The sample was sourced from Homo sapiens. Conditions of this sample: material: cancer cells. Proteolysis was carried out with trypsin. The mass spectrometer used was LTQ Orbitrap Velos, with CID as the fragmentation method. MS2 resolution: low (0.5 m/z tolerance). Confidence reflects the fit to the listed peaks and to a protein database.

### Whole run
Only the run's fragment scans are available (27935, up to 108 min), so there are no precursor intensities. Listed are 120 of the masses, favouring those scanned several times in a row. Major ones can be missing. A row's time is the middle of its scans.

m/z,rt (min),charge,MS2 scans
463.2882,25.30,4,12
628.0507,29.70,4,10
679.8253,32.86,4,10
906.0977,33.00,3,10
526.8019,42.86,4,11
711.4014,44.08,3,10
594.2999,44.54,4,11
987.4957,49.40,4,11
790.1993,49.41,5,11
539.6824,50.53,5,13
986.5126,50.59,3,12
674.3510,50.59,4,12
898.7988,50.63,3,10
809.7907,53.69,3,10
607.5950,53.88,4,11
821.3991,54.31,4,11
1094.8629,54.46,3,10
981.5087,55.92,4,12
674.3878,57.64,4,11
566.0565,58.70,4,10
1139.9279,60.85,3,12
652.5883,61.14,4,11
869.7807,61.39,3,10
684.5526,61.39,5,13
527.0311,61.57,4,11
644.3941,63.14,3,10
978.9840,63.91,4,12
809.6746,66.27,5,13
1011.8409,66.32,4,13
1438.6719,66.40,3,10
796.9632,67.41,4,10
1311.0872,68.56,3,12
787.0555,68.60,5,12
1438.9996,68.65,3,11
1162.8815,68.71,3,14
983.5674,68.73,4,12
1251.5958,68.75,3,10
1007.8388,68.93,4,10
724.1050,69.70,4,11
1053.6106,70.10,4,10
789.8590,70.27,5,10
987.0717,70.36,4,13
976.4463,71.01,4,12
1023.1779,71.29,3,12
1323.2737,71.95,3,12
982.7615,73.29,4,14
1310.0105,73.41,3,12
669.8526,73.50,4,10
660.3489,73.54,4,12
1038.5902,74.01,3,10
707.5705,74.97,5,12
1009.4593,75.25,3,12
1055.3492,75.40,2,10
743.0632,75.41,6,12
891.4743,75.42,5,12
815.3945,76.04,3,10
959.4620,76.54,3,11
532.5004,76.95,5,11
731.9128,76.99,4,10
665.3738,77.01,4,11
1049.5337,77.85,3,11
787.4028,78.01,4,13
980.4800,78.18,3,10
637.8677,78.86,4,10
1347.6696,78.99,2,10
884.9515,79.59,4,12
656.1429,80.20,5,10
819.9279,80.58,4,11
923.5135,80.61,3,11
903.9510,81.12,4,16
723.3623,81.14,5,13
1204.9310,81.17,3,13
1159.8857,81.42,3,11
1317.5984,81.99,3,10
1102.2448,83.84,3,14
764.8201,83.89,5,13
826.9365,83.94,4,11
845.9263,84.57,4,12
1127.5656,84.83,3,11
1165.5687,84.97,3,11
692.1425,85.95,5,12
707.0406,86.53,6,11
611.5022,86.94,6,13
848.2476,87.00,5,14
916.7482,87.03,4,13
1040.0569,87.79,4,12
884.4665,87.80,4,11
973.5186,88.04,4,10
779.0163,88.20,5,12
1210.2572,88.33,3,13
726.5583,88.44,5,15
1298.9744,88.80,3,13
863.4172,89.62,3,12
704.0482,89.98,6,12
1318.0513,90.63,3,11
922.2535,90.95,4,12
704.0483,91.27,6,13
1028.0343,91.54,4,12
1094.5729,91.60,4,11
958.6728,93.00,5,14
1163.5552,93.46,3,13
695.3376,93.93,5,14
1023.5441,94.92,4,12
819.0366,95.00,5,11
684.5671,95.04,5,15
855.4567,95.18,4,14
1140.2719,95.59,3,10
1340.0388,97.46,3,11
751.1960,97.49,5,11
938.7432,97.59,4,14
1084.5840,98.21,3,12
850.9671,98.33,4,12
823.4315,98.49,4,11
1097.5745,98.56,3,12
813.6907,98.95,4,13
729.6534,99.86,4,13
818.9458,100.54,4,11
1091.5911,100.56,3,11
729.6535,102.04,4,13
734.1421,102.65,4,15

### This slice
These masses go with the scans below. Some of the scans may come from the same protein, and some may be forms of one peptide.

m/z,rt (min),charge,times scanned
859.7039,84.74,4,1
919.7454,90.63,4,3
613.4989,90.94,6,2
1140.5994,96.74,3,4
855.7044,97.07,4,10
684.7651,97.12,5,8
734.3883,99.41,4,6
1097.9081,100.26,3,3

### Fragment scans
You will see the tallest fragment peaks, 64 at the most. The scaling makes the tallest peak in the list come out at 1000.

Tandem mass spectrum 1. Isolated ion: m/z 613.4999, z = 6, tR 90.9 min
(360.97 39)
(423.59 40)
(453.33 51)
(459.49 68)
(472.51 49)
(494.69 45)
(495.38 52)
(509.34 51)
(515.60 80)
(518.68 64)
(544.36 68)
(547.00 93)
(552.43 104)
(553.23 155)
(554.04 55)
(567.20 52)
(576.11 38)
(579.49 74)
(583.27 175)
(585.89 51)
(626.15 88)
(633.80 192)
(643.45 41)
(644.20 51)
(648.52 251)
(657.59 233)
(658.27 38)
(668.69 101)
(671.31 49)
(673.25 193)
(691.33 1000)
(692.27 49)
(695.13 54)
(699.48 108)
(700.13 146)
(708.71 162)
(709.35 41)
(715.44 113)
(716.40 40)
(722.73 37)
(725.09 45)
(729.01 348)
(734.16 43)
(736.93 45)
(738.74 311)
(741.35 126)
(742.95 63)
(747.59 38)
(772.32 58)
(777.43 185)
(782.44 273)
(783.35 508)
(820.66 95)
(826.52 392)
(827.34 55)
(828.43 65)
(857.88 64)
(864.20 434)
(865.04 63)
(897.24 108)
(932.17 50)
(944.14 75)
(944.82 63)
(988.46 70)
Peak labels:
y17+++: 633.80
y18+++: 657.59
y19+++: 691.33
y20+++: 729.01
y21+++: 783.35
y22+++: 826.52
y23+++: 864.20
b6: 453.33
b7: 552.43
b8: 715.44
b9-H2O: 828.43
b8 13C: 716.40
Top candidate: VGAGAPVYMAAVLEYLTAEILELAGNAARDNKKTR
How sure: 99%
Source protein: Histone H2A type 2-A (H2AC18, Q6FI13) (or a close relative)

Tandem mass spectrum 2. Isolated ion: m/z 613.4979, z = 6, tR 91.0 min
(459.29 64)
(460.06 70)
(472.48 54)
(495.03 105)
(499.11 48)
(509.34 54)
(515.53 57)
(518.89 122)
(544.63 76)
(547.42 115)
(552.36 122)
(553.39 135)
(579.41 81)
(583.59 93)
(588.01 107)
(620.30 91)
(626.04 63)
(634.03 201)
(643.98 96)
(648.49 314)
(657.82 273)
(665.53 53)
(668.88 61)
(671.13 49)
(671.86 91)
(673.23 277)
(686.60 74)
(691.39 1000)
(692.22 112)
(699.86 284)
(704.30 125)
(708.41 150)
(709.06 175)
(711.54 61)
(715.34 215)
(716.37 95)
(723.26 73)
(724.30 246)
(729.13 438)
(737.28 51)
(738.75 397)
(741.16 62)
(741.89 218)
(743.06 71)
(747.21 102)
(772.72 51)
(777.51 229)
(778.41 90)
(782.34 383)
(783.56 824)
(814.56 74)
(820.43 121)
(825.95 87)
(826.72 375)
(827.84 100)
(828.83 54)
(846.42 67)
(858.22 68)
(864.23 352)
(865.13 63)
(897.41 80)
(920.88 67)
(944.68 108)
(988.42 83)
The same precursor as scan 1 and at about the same time. The peaks in common include that scan's b7, b8, y19+++, y20+++, y21+++ and y23+++.
Peak labels:
y19+++: 691.39
y20+++: 729.13
y21+++: 783.56
y23+++: 864.23
b7: 552.36
b8: 715.34
b9: 846.42
y8++ or b11++: 495.03
b11 or y8: 988.42
b8 13C: 716.37
Top candidate: VGAGAPVYMAAVLEYLTAEILELAGNAARDNKKTR
How sure: 99%
Source protein: Histone H2A type 2-A (H2AC18, Q6FI13) (or a close relative)

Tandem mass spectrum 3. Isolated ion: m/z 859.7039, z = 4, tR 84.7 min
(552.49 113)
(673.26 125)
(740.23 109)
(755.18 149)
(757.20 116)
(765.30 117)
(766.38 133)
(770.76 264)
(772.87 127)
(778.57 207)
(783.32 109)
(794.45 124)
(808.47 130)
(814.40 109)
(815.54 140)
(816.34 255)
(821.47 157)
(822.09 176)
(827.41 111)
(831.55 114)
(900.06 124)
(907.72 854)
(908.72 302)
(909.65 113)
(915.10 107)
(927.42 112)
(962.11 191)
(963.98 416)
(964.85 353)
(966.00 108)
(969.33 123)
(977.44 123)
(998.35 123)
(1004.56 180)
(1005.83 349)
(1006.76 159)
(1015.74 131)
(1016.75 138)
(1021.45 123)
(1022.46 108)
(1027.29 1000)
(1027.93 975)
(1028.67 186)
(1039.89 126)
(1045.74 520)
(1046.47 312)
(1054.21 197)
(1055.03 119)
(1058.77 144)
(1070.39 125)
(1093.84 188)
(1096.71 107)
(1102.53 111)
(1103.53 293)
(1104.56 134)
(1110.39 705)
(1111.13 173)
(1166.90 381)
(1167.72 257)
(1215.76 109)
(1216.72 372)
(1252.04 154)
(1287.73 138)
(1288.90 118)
Peak labels:
y14++: 757.20
y17++: 907.72
y18++: 963.98
y19++: 1045.74
y20++: 1110.39
y21++: 1166.90
y23++: 1252.04
y28+++: 1027.29
b11: 1004.56
b12: 1103.53
b13: 1216.72
b7 or b12++: 552.49
b19++ or y26+++: 962.11
b12 13C: 1104.56
Top candidate: VGAGAPVYM[Oxidation]AAVLEYLTAEILELAGNAARDNKK isolated at M+1
How sure: 35%
Source protein: Histone H2A type 2-A (H2AC18, Q6FI13) (or a close relative), if the peptide is right

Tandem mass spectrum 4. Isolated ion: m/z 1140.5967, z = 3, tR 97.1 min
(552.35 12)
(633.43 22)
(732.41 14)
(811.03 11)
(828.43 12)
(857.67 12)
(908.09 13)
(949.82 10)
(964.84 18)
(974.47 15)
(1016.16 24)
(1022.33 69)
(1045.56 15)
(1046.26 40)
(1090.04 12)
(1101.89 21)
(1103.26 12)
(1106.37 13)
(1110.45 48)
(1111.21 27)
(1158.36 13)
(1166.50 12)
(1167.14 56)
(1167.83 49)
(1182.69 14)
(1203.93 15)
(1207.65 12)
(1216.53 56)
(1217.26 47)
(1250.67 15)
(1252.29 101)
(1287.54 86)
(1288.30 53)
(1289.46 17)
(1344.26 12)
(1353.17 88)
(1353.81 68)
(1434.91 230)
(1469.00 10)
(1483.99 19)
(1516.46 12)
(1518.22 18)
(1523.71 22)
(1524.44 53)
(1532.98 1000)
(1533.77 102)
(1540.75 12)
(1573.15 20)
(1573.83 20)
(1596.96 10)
Peak labels:
y20++: 1110.45
y21++: 1167.14
y22++: 1216.53
y25++: 1353.17
y26++: 1434.91
y28++: 1532.98
y28+++: 1022.33
y28-H2O++: 1523.71
y23++ or b25++: 1252.29
y12 or y24++: 1287.54
Top candidate: VGAGAPVYMAAVLEYLTAEILELAGNAARDN[Deamidated]KK
How sure: 55%
Alternative assignments: VGAGAPVYMAAVLEYLTAEILELAGN[Deamidated]AARDNKK, 20%; VGAGAPVYMAAVLEYLTAEILELAGNAAR[Deamidated]DNKK, 20%
Too few site-determining ions to place the modification firmly.
Source protein: Histone H2A type 2-A (H2AC18, Q6FI13) (or a close relative)

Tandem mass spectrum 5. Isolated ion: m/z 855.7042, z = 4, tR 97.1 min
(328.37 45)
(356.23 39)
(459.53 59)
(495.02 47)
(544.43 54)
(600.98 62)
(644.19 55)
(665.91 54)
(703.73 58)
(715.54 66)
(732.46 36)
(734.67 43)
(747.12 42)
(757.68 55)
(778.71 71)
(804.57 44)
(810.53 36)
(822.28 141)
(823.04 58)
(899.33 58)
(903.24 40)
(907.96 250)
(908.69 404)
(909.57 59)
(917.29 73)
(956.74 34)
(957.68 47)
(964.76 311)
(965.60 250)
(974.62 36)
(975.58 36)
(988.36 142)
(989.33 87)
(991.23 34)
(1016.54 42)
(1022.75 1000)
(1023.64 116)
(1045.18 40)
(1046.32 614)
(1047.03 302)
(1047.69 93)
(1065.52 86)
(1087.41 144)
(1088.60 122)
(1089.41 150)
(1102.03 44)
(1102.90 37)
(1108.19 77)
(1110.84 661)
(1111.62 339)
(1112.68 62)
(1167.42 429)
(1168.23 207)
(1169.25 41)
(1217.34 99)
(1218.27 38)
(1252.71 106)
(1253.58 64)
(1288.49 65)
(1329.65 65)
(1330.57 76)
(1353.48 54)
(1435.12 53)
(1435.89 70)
Peak labels:
y6: 732.46
y15++: 822.28
y17++: 907.96
y18++: 964.76
y19++: 1046.32
y20++: 1110.84
y21++: 1167.42
b5: 356.23
b11: 988.36
b12: 1087.41
b14: 1329.65
b11 13C: 989.33
b12 13C: 1088.60
Top candidate: VGAGAPVYMAAVLEYLTAEILELAGNAARDN[Deamidated]KK
How sure: 55%
Alternative assignments: VGAGAPVYMAAVLEYLTAEILELAGN[Deamidated]AARDNKK, 20%; VGAGAPVYMAAVLEYLTAEILELAGNAAR[Deamidated]DNKK, 15%
Too few site-determining ions to place the modification firmly.
Source protein: Histone H2A type 2-A (H2AC18, Q6FI13) (or a close relative)

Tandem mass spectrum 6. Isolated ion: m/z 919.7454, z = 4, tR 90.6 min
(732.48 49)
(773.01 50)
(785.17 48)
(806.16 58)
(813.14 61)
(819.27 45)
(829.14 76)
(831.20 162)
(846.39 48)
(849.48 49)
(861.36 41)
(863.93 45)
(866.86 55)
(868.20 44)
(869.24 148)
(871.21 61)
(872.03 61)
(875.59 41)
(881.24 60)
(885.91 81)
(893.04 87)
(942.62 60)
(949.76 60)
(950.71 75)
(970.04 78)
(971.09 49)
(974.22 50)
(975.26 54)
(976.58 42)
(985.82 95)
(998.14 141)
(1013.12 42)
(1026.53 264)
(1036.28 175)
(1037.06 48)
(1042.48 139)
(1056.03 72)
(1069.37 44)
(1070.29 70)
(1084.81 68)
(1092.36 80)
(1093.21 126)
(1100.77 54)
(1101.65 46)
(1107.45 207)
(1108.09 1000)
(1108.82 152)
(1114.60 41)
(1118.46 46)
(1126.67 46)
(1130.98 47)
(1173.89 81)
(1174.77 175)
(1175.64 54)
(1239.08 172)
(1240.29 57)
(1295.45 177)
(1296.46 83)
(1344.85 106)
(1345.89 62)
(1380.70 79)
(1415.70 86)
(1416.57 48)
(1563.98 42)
Peak labels:
y18++: 985.82
y19++: 1036.28
y22++: 1239.08
y23++: 1295.45
y26++: 1415.70
y30+++: 1108.09
b9: 846.39
y28+++ or y9-NH3: 1042.48
y24++ or b27++: 1344.85
Top candidate: VGAGAPVYMAAVLEYLTAEILELAGNAARDNKKTR
How sure: 90%
Source protein: Histone H2A type 2-A (H2AC18, Q6FI13) (or a close relative)

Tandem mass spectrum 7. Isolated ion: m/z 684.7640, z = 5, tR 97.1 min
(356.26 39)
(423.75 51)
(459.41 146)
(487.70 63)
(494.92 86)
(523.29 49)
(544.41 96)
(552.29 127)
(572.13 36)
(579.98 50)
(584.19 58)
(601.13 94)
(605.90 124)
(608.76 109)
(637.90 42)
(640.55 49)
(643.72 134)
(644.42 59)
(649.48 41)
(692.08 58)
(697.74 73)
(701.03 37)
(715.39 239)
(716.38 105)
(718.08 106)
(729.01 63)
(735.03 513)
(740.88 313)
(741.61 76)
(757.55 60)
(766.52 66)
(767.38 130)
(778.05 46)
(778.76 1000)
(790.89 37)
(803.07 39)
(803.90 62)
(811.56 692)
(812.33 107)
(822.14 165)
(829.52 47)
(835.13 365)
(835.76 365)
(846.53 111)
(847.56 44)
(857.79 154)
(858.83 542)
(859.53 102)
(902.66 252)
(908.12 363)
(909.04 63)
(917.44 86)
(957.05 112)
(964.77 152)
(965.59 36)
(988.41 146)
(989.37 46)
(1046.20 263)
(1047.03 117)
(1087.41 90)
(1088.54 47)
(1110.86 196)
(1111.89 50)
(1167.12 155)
Peak labels:
y10++: 523.29
y11++: 579.98
y12++: 644.42
y13++: 701.03
y14++: 757.55
y15++: 822.14
y16++: 857.79
y17++: 908.12
y17+++: 605.90
y18++: 964.77
y18+++: 643.72
y20++: 1110.86
y20+++: 740.88
y21++: 1167.12
y21+++: 778.76
y22+++: 811.56
y23+++: 835.13
y24+++: 858.83
y25+++: 902.66
y26+++: 957.05
b5: 356.26
b7: 552.29
b8: 715.39
b9: 846.53
b11: 988.41
b11++: 494.92
b12: 1087.41
b12++: 544.41
y8++ or b10++: 459.41
y8 or b10: 917.44
y19++ or y29+++: 1046.20
b8 13C: 716.38
b9 13C: 847.56
b11 13C: 989.37
b12 13C: 1088.54
Top candidate: VGAGAPVYMAAVLEYLTAEILELAGN[Deamidated]AARDNKK
How sure: 45%
Alternative assignments: VGAGAPVYMAAVLEYLTAEILELAGNAARDN[Deamidated]KK, 40%
Too few site-determining ions to place the modification firmly.
Source protein: Histone H2A type 2-A (H2AC18, Q6FI13) (or a close relative)

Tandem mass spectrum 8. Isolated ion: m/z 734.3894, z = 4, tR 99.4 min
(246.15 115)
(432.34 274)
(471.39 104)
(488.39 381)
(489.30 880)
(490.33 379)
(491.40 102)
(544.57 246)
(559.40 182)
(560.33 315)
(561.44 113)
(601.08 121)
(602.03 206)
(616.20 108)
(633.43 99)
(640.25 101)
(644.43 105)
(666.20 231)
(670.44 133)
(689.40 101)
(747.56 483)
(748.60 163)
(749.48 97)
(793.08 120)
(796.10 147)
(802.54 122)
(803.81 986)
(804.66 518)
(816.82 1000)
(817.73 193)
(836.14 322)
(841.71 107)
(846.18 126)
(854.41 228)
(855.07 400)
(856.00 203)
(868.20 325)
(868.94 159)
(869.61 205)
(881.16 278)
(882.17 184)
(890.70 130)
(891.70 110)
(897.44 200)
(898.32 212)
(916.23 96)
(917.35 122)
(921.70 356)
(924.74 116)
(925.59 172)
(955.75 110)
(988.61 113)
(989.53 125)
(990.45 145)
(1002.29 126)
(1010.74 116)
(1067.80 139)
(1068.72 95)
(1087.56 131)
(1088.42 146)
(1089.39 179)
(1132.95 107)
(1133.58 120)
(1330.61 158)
Peak labels:
y2: 246.15
y4: 432.34
y5: 489.30
y6: 560.33
y8: 802.54
y16++: 868.20
y17++: 924.74
b10: 917.35
b11: 988.61
b12: 1087.56
b17++: 854.41
b20++: 1010.74
y15++ or b16++: 803.81
y5 13C: 490.33
y6 13C: 561.44
Top candidate: VGAGAPVYMAAVLEYLTAEILELAGN[Deamidated]AAR
How sure: 40%
Source protein: Histone H2A type 2-A (H2AC18, Q6FI13) (or a close relative), if the peptide is right

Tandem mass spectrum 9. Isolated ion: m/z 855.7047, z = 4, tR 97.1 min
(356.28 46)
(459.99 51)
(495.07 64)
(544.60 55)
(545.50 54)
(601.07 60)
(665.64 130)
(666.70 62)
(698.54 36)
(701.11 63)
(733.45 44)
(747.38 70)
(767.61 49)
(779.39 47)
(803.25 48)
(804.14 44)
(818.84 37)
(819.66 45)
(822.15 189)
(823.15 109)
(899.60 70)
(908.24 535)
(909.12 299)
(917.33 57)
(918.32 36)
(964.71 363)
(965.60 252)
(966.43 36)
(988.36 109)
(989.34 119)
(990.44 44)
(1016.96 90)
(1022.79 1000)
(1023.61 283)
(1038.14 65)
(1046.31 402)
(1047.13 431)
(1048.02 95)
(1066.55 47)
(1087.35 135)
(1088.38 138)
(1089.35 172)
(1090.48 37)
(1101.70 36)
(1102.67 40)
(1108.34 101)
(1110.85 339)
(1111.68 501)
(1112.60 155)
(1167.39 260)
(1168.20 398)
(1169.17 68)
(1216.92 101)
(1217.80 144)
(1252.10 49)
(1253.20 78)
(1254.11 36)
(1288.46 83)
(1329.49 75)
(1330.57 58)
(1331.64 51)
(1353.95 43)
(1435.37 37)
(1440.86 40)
Peak labels:
y13++: 701.11
y15++: 822.15
y17++: 908.24
y18++: 964.71
y19++: 1046.31
y20++: 1110.85
y21++: 1167.39
y22++: 1216.92
b5: 356.28
b11: 988.36
b12: 1087.35
b14: 1329.49
b14++: 665.64
b14 13C: 1330.57
Top candidate: VGAGAPVYMAAVLEYLTAEILELAGN[Deamidated]AARDNKK
How sure: 45%
Alternative assignments: VGAGAPVYMAAVLEYLTAEILELAGNAARDN[Deamidated]KK, 25%; VGAGAPVYMAAVLEYLTAEILELAGNAAR[Deamidated]DNKK, 5%
Too few site-determining ions to place the modification firmly.
Source protein: Histone H2A type 2-A (H2AC18, Q6FI13) (or a close relative), if the peptide is right

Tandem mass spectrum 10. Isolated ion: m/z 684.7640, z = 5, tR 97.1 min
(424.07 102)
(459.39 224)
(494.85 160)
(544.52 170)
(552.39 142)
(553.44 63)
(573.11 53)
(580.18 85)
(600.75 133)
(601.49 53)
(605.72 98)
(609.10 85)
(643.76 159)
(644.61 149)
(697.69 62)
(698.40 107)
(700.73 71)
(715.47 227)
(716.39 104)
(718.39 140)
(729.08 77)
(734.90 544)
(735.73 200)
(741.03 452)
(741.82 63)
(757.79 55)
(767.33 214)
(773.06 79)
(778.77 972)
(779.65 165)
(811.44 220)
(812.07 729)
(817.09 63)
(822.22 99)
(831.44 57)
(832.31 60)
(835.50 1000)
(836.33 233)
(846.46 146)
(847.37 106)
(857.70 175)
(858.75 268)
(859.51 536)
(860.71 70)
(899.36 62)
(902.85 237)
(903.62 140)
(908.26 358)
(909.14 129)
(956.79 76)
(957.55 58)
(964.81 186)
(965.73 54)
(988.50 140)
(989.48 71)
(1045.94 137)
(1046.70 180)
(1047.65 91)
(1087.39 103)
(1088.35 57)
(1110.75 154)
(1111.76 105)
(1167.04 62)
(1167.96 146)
Peak labels:
y15++: 822.22
y16++: 857.70
y17++: 908.26
y18++: 964.81
y20++: 1110.75
y20+++: 741.03
y21++: 1167.04
y21+++: 778.77
y23+++: 835.50
b7: 552.39
b8: 715.47
b9: 846.46
b11: 988.50
b12: 1087.39
y8++ or b10++: 459.39
y19++ or y29+++: 1045.94
b7 13C: 553.44
b8 13C: 716.39
b11 13C: 989.48
b12 13C: 1088.35
Top candidate: VGAGAPVYMAAVLEYLTAEILELAGNAARDN[Deamidated]KK
How sure: 35%
Alternative assignments: VGAGAPVYMAAVLEYLTAEILELAGN[Deamidated]AARDNKK, 35%; VGAGAPVYMAAVLEYLTAEILELAGNAAR[Deamidated]DNKK, 5%
Too few site-determining ions to place the modification firmly.
Source protein: Histone H2A type 2-A (H2AC18, Q6FI13) (or a close relative), if the peptide is right

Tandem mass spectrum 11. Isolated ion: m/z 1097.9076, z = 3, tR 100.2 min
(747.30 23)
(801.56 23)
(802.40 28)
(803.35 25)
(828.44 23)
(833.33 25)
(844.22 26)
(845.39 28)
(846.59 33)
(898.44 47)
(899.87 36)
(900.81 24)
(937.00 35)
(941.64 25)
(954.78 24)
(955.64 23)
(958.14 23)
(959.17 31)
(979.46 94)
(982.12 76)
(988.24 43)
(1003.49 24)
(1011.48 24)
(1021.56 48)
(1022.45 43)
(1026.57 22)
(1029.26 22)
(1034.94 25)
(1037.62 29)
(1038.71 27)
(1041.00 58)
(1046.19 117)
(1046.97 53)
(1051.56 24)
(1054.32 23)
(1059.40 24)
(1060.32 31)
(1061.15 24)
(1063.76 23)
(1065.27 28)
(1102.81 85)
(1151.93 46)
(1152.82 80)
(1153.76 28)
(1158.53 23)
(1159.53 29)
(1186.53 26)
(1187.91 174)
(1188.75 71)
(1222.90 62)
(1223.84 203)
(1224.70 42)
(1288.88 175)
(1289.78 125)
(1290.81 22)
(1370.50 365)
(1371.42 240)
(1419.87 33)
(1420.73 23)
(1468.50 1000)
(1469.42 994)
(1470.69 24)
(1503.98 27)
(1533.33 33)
Peak labels:
y8: 845.39
y11: 1158.53
y19++: 1046.19
y20++: 1102.81
y22++: 1187.91
y24++: 1288.88
y25++: 1370.50
y26++: 1419.87
y27++: 1468.50
y27+++: 979.46
y28++: 1503.98
b24++: 1223.84
y9-H2O: 898.44
Top candidate: VGAGAPVYMAAVLEYLTAEILELAGNAARDNK isolated at M+1
How sure: 90%
Source protein: Histone H2A type 2-A (H2AC18, Q6FI13) (or a close relative)

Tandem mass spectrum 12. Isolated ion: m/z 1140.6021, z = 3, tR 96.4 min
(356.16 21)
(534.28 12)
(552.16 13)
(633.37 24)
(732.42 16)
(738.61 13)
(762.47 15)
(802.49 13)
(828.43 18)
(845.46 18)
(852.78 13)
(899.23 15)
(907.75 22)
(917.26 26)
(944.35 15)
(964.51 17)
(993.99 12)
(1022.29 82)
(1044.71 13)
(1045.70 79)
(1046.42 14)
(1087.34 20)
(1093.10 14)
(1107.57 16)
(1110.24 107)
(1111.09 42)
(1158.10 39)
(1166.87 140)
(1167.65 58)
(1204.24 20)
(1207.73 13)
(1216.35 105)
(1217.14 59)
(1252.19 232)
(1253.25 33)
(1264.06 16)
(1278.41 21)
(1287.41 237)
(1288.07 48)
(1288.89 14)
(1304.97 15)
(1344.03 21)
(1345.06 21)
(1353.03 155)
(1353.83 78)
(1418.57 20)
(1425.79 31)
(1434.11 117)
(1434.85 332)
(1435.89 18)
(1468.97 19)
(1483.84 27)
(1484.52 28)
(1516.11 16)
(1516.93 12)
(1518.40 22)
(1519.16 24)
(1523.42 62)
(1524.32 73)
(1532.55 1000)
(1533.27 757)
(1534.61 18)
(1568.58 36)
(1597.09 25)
Peak labels:
y10: 1045.70
y21++: 1166.87
y25++: 1353.03
y26++: 1434.85
y27++: 1484.52
y28++: 1532.55
y28+++: 1022.29
y29++: 1568.58
y30++: 1597.09
b5: 356.16
y26-H2O++: 1425.79
b25++ or y23++: 1252.19
y24++ or y12: 1287.41
Top candidate: VGAGAPVYMAAVLEYLTAEILELAGN[Deamidated]AARDNKK
How sure: 30%
Alternative assignments: VGAGAPVYMAAVLEYLTAEILELAGNAARDN[Deamidated]KK, 15%; VGAGAPVYMAAVLEYLTAEILELAGNAARDNKK isolated at M+1, 10%
Source protein: Histone H2A type 2-A (H2AC18, Q6FI13) (or a close relative), if the peptide is right

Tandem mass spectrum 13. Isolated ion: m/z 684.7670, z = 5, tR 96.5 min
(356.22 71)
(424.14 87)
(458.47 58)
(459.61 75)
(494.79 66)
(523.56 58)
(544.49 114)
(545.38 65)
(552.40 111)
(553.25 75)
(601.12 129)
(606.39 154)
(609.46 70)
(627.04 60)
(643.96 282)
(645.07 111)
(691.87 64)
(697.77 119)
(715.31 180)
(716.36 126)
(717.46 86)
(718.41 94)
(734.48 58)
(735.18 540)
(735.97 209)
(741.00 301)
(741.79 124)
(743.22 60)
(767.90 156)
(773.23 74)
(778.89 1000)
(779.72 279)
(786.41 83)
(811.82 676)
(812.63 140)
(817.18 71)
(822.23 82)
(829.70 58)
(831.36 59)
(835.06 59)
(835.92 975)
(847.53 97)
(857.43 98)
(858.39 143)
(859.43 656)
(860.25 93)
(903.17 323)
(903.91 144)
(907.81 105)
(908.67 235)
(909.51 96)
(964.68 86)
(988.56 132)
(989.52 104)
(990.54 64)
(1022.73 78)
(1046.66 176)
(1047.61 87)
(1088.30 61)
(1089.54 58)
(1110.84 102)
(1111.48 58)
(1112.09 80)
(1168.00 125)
Peak labels:
y12++: 643.96
y16++: 857.43
y17++: 907.81
b5: 356.22
b7: 552.40
b8: 715.31
b11: 988.56
b11 13C: 989.52
Top candidate: VGAGAPVYMAAVLEYLTAEILELAGNAARDNKK isolated at M+1
How sure: 40%
Alternative assignments: VGAGAPVYMAAVLEYLTAEILELAGNAARDN[Deamidated]KK, 20%; VGAGAPVYMAAVLEYLTAEILELAGN[Deamidated]AARDNKK, 15%; VGAGAPVYMAAVLEYLTAEILELAGNAAR[Deamidated]DNKK, 5%
Source protein: Histone H2A type 2-A (H2AC18, Q6FI13) (or a close relative)

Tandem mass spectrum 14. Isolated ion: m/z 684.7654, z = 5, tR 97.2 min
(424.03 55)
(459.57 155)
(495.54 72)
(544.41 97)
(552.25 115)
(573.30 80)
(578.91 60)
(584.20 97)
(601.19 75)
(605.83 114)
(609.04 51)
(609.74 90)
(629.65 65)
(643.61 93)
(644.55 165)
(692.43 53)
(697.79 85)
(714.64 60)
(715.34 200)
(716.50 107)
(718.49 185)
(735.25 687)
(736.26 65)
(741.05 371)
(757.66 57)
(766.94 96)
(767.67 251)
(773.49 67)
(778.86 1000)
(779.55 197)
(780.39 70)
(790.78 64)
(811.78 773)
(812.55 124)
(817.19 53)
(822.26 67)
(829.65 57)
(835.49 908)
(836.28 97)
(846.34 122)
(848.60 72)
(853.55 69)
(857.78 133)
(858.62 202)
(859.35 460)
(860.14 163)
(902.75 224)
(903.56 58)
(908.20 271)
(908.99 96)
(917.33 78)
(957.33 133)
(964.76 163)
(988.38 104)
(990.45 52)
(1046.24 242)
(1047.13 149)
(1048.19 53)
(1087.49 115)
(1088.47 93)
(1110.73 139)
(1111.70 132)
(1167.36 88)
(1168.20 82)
Peak labels:
y12++: 644.55
y14++: 757.66
y16++: 857.78
y17++: 908.20
y17+++: 605.83
y18++: 964.76
y18+++: 643.61
y20++: 1110.73
y20+++: 741.05
y21++: 1167.36
y21+++: 778.86
y22+++: 811.78
y23+++: 835.49
y25+++: 902.75
b7: 552.25
b8: 715.34
b9: 846.34
b11: 988.38
b12: 1087.49
y16-H2O++: 848.60
y19++ or y29+++: 1046.24
b8 13C: 716.50
b12 13C: 1088.47
Top candidate: VGAGAPVYMAAVLEYLTAEILELAGNAARDN[Deamidated]KK
How sure: 40%
Alternative assignments: VGAGAPVYMAAVLEYLTAEILELAGN[Deamidated]AARDNKK, 40%; VGAGAPVYMAAVLEYLTAEILELAGNAAR[Deamidated]DNKK, 5%
Too few site-determining ions to place the modification firmly.
Source protein: Histone H2A type 2-A (H2AC18, Q6FI13) (or a close relative)

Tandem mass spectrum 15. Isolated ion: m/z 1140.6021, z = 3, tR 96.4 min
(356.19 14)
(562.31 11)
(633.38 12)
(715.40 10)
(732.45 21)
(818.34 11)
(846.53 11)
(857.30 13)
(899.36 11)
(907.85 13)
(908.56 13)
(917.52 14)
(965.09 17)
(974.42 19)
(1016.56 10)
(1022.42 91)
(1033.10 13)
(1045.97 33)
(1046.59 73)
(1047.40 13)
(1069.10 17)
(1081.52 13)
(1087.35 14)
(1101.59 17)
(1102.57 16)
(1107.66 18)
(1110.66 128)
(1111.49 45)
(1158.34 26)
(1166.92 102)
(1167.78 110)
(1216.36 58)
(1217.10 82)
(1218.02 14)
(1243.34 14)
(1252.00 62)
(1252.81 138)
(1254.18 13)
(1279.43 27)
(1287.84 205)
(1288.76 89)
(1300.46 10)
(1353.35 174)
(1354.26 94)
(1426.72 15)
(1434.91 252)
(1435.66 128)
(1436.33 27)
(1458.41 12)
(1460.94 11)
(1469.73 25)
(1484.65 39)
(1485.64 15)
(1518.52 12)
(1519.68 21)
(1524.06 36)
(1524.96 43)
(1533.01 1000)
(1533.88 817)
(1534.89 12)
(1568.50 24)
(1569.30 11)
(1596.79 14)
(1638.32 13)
Relative to scan 6, this peptide measures about 256.17 Da lighter. Shifted by that mass, divided by the ion's charge: that scan's y22++ to 1110.66 (y20++ here), y23++ to 1166.92 (y21++ here), y30+++ to 1022.42 (y28+++ here).
Peak labels:
y6: 732.45
y12: 1287.84
y20++: 1110.66
y21++: 1166.92
y22++: 1217.10
y25++: 1353.35
y26++: 1434.91
y27++: 1484.65
y28++: 1533.01
y28+++: 1022.42
y29++: 1568.50
y21-H2O++: 1158.34
y28-H2O++: 1524.06
y12 13C: 1288.76
Top candidate: VGAGAPVYMAAVLEYLTAEILELAGNAARDN[Deamidated]KK
How sure: 55%
Alternative assignments: VGAGAPVYMAAVLEYLTAEILELAGN[Deamidated]AARDNKK, 15%; VGAGAPVYMAAVLEYLTAEILELAGNAAR[Deamidated]DNKK, 15%
Too few site-determining ions to place the modification firmly.
Source protein: Histone H2A type 2-A (H2AC18, Q6FI13) (or a close relative)

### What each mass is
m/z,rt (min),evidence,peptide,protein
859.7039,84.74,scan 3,VGAGAPVYM[Oxidation]AAVLEYLTAEILELAGNAARDNKK isolated at M+1 (only a guess),"H2AC18 (or a close relative), if the peptide is right"
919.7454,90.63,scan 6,VGAGAPVYMAAVLEYLTAEILELAGNAARDNKKTR,H2AC18 (or a close relative)
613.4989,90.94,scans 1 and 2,VGAGAPVYMAAVLEYLTAEILELAGNAARDNKKTR,H2AC18 (or a close relative)
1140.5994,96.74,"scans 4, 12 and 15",VGAGAPVYMAAVLEYLTAEILELAGNAARDN[Deamidated]KK (site uncertain),H2AC18 (or a close relative)
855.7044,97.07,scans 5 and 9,VGAGAPVYMAAVLEYLTAEILELAGNAARDN[Deamidated]KK (site uncertain),H2AC18 (or a close relative)
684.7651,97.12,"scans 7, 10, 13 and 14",VGAGAPVYMAAVLEYLTAEILELAGN[Deamidated]AARDNKK (site uncertain),H2AC18 (or a close relative)
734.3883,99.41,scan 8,VGAGAPVYMAAVLEYLTAEILELAGN[Deamidated]AAR (only a guess),"H2AC18 (or a close relative), if the peptide is right"
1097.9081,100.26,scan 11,VGAGAPVYMAAVLEYLTAEILELAGNAARDNK isolated at M+1,H2AC18 (or a close relative)

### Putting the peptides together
- Scans 1, 2, 4, 5, 6, 7, 11, 13, 14 and 15: 3 peptides of Histone H2A type 2-A (H2AC18, Q6FI13). These scans cover residues 44-78 of its 130 residues. Each could also come from a close relative. Scans 3, 8, 9, 10 and 12 may belong here too.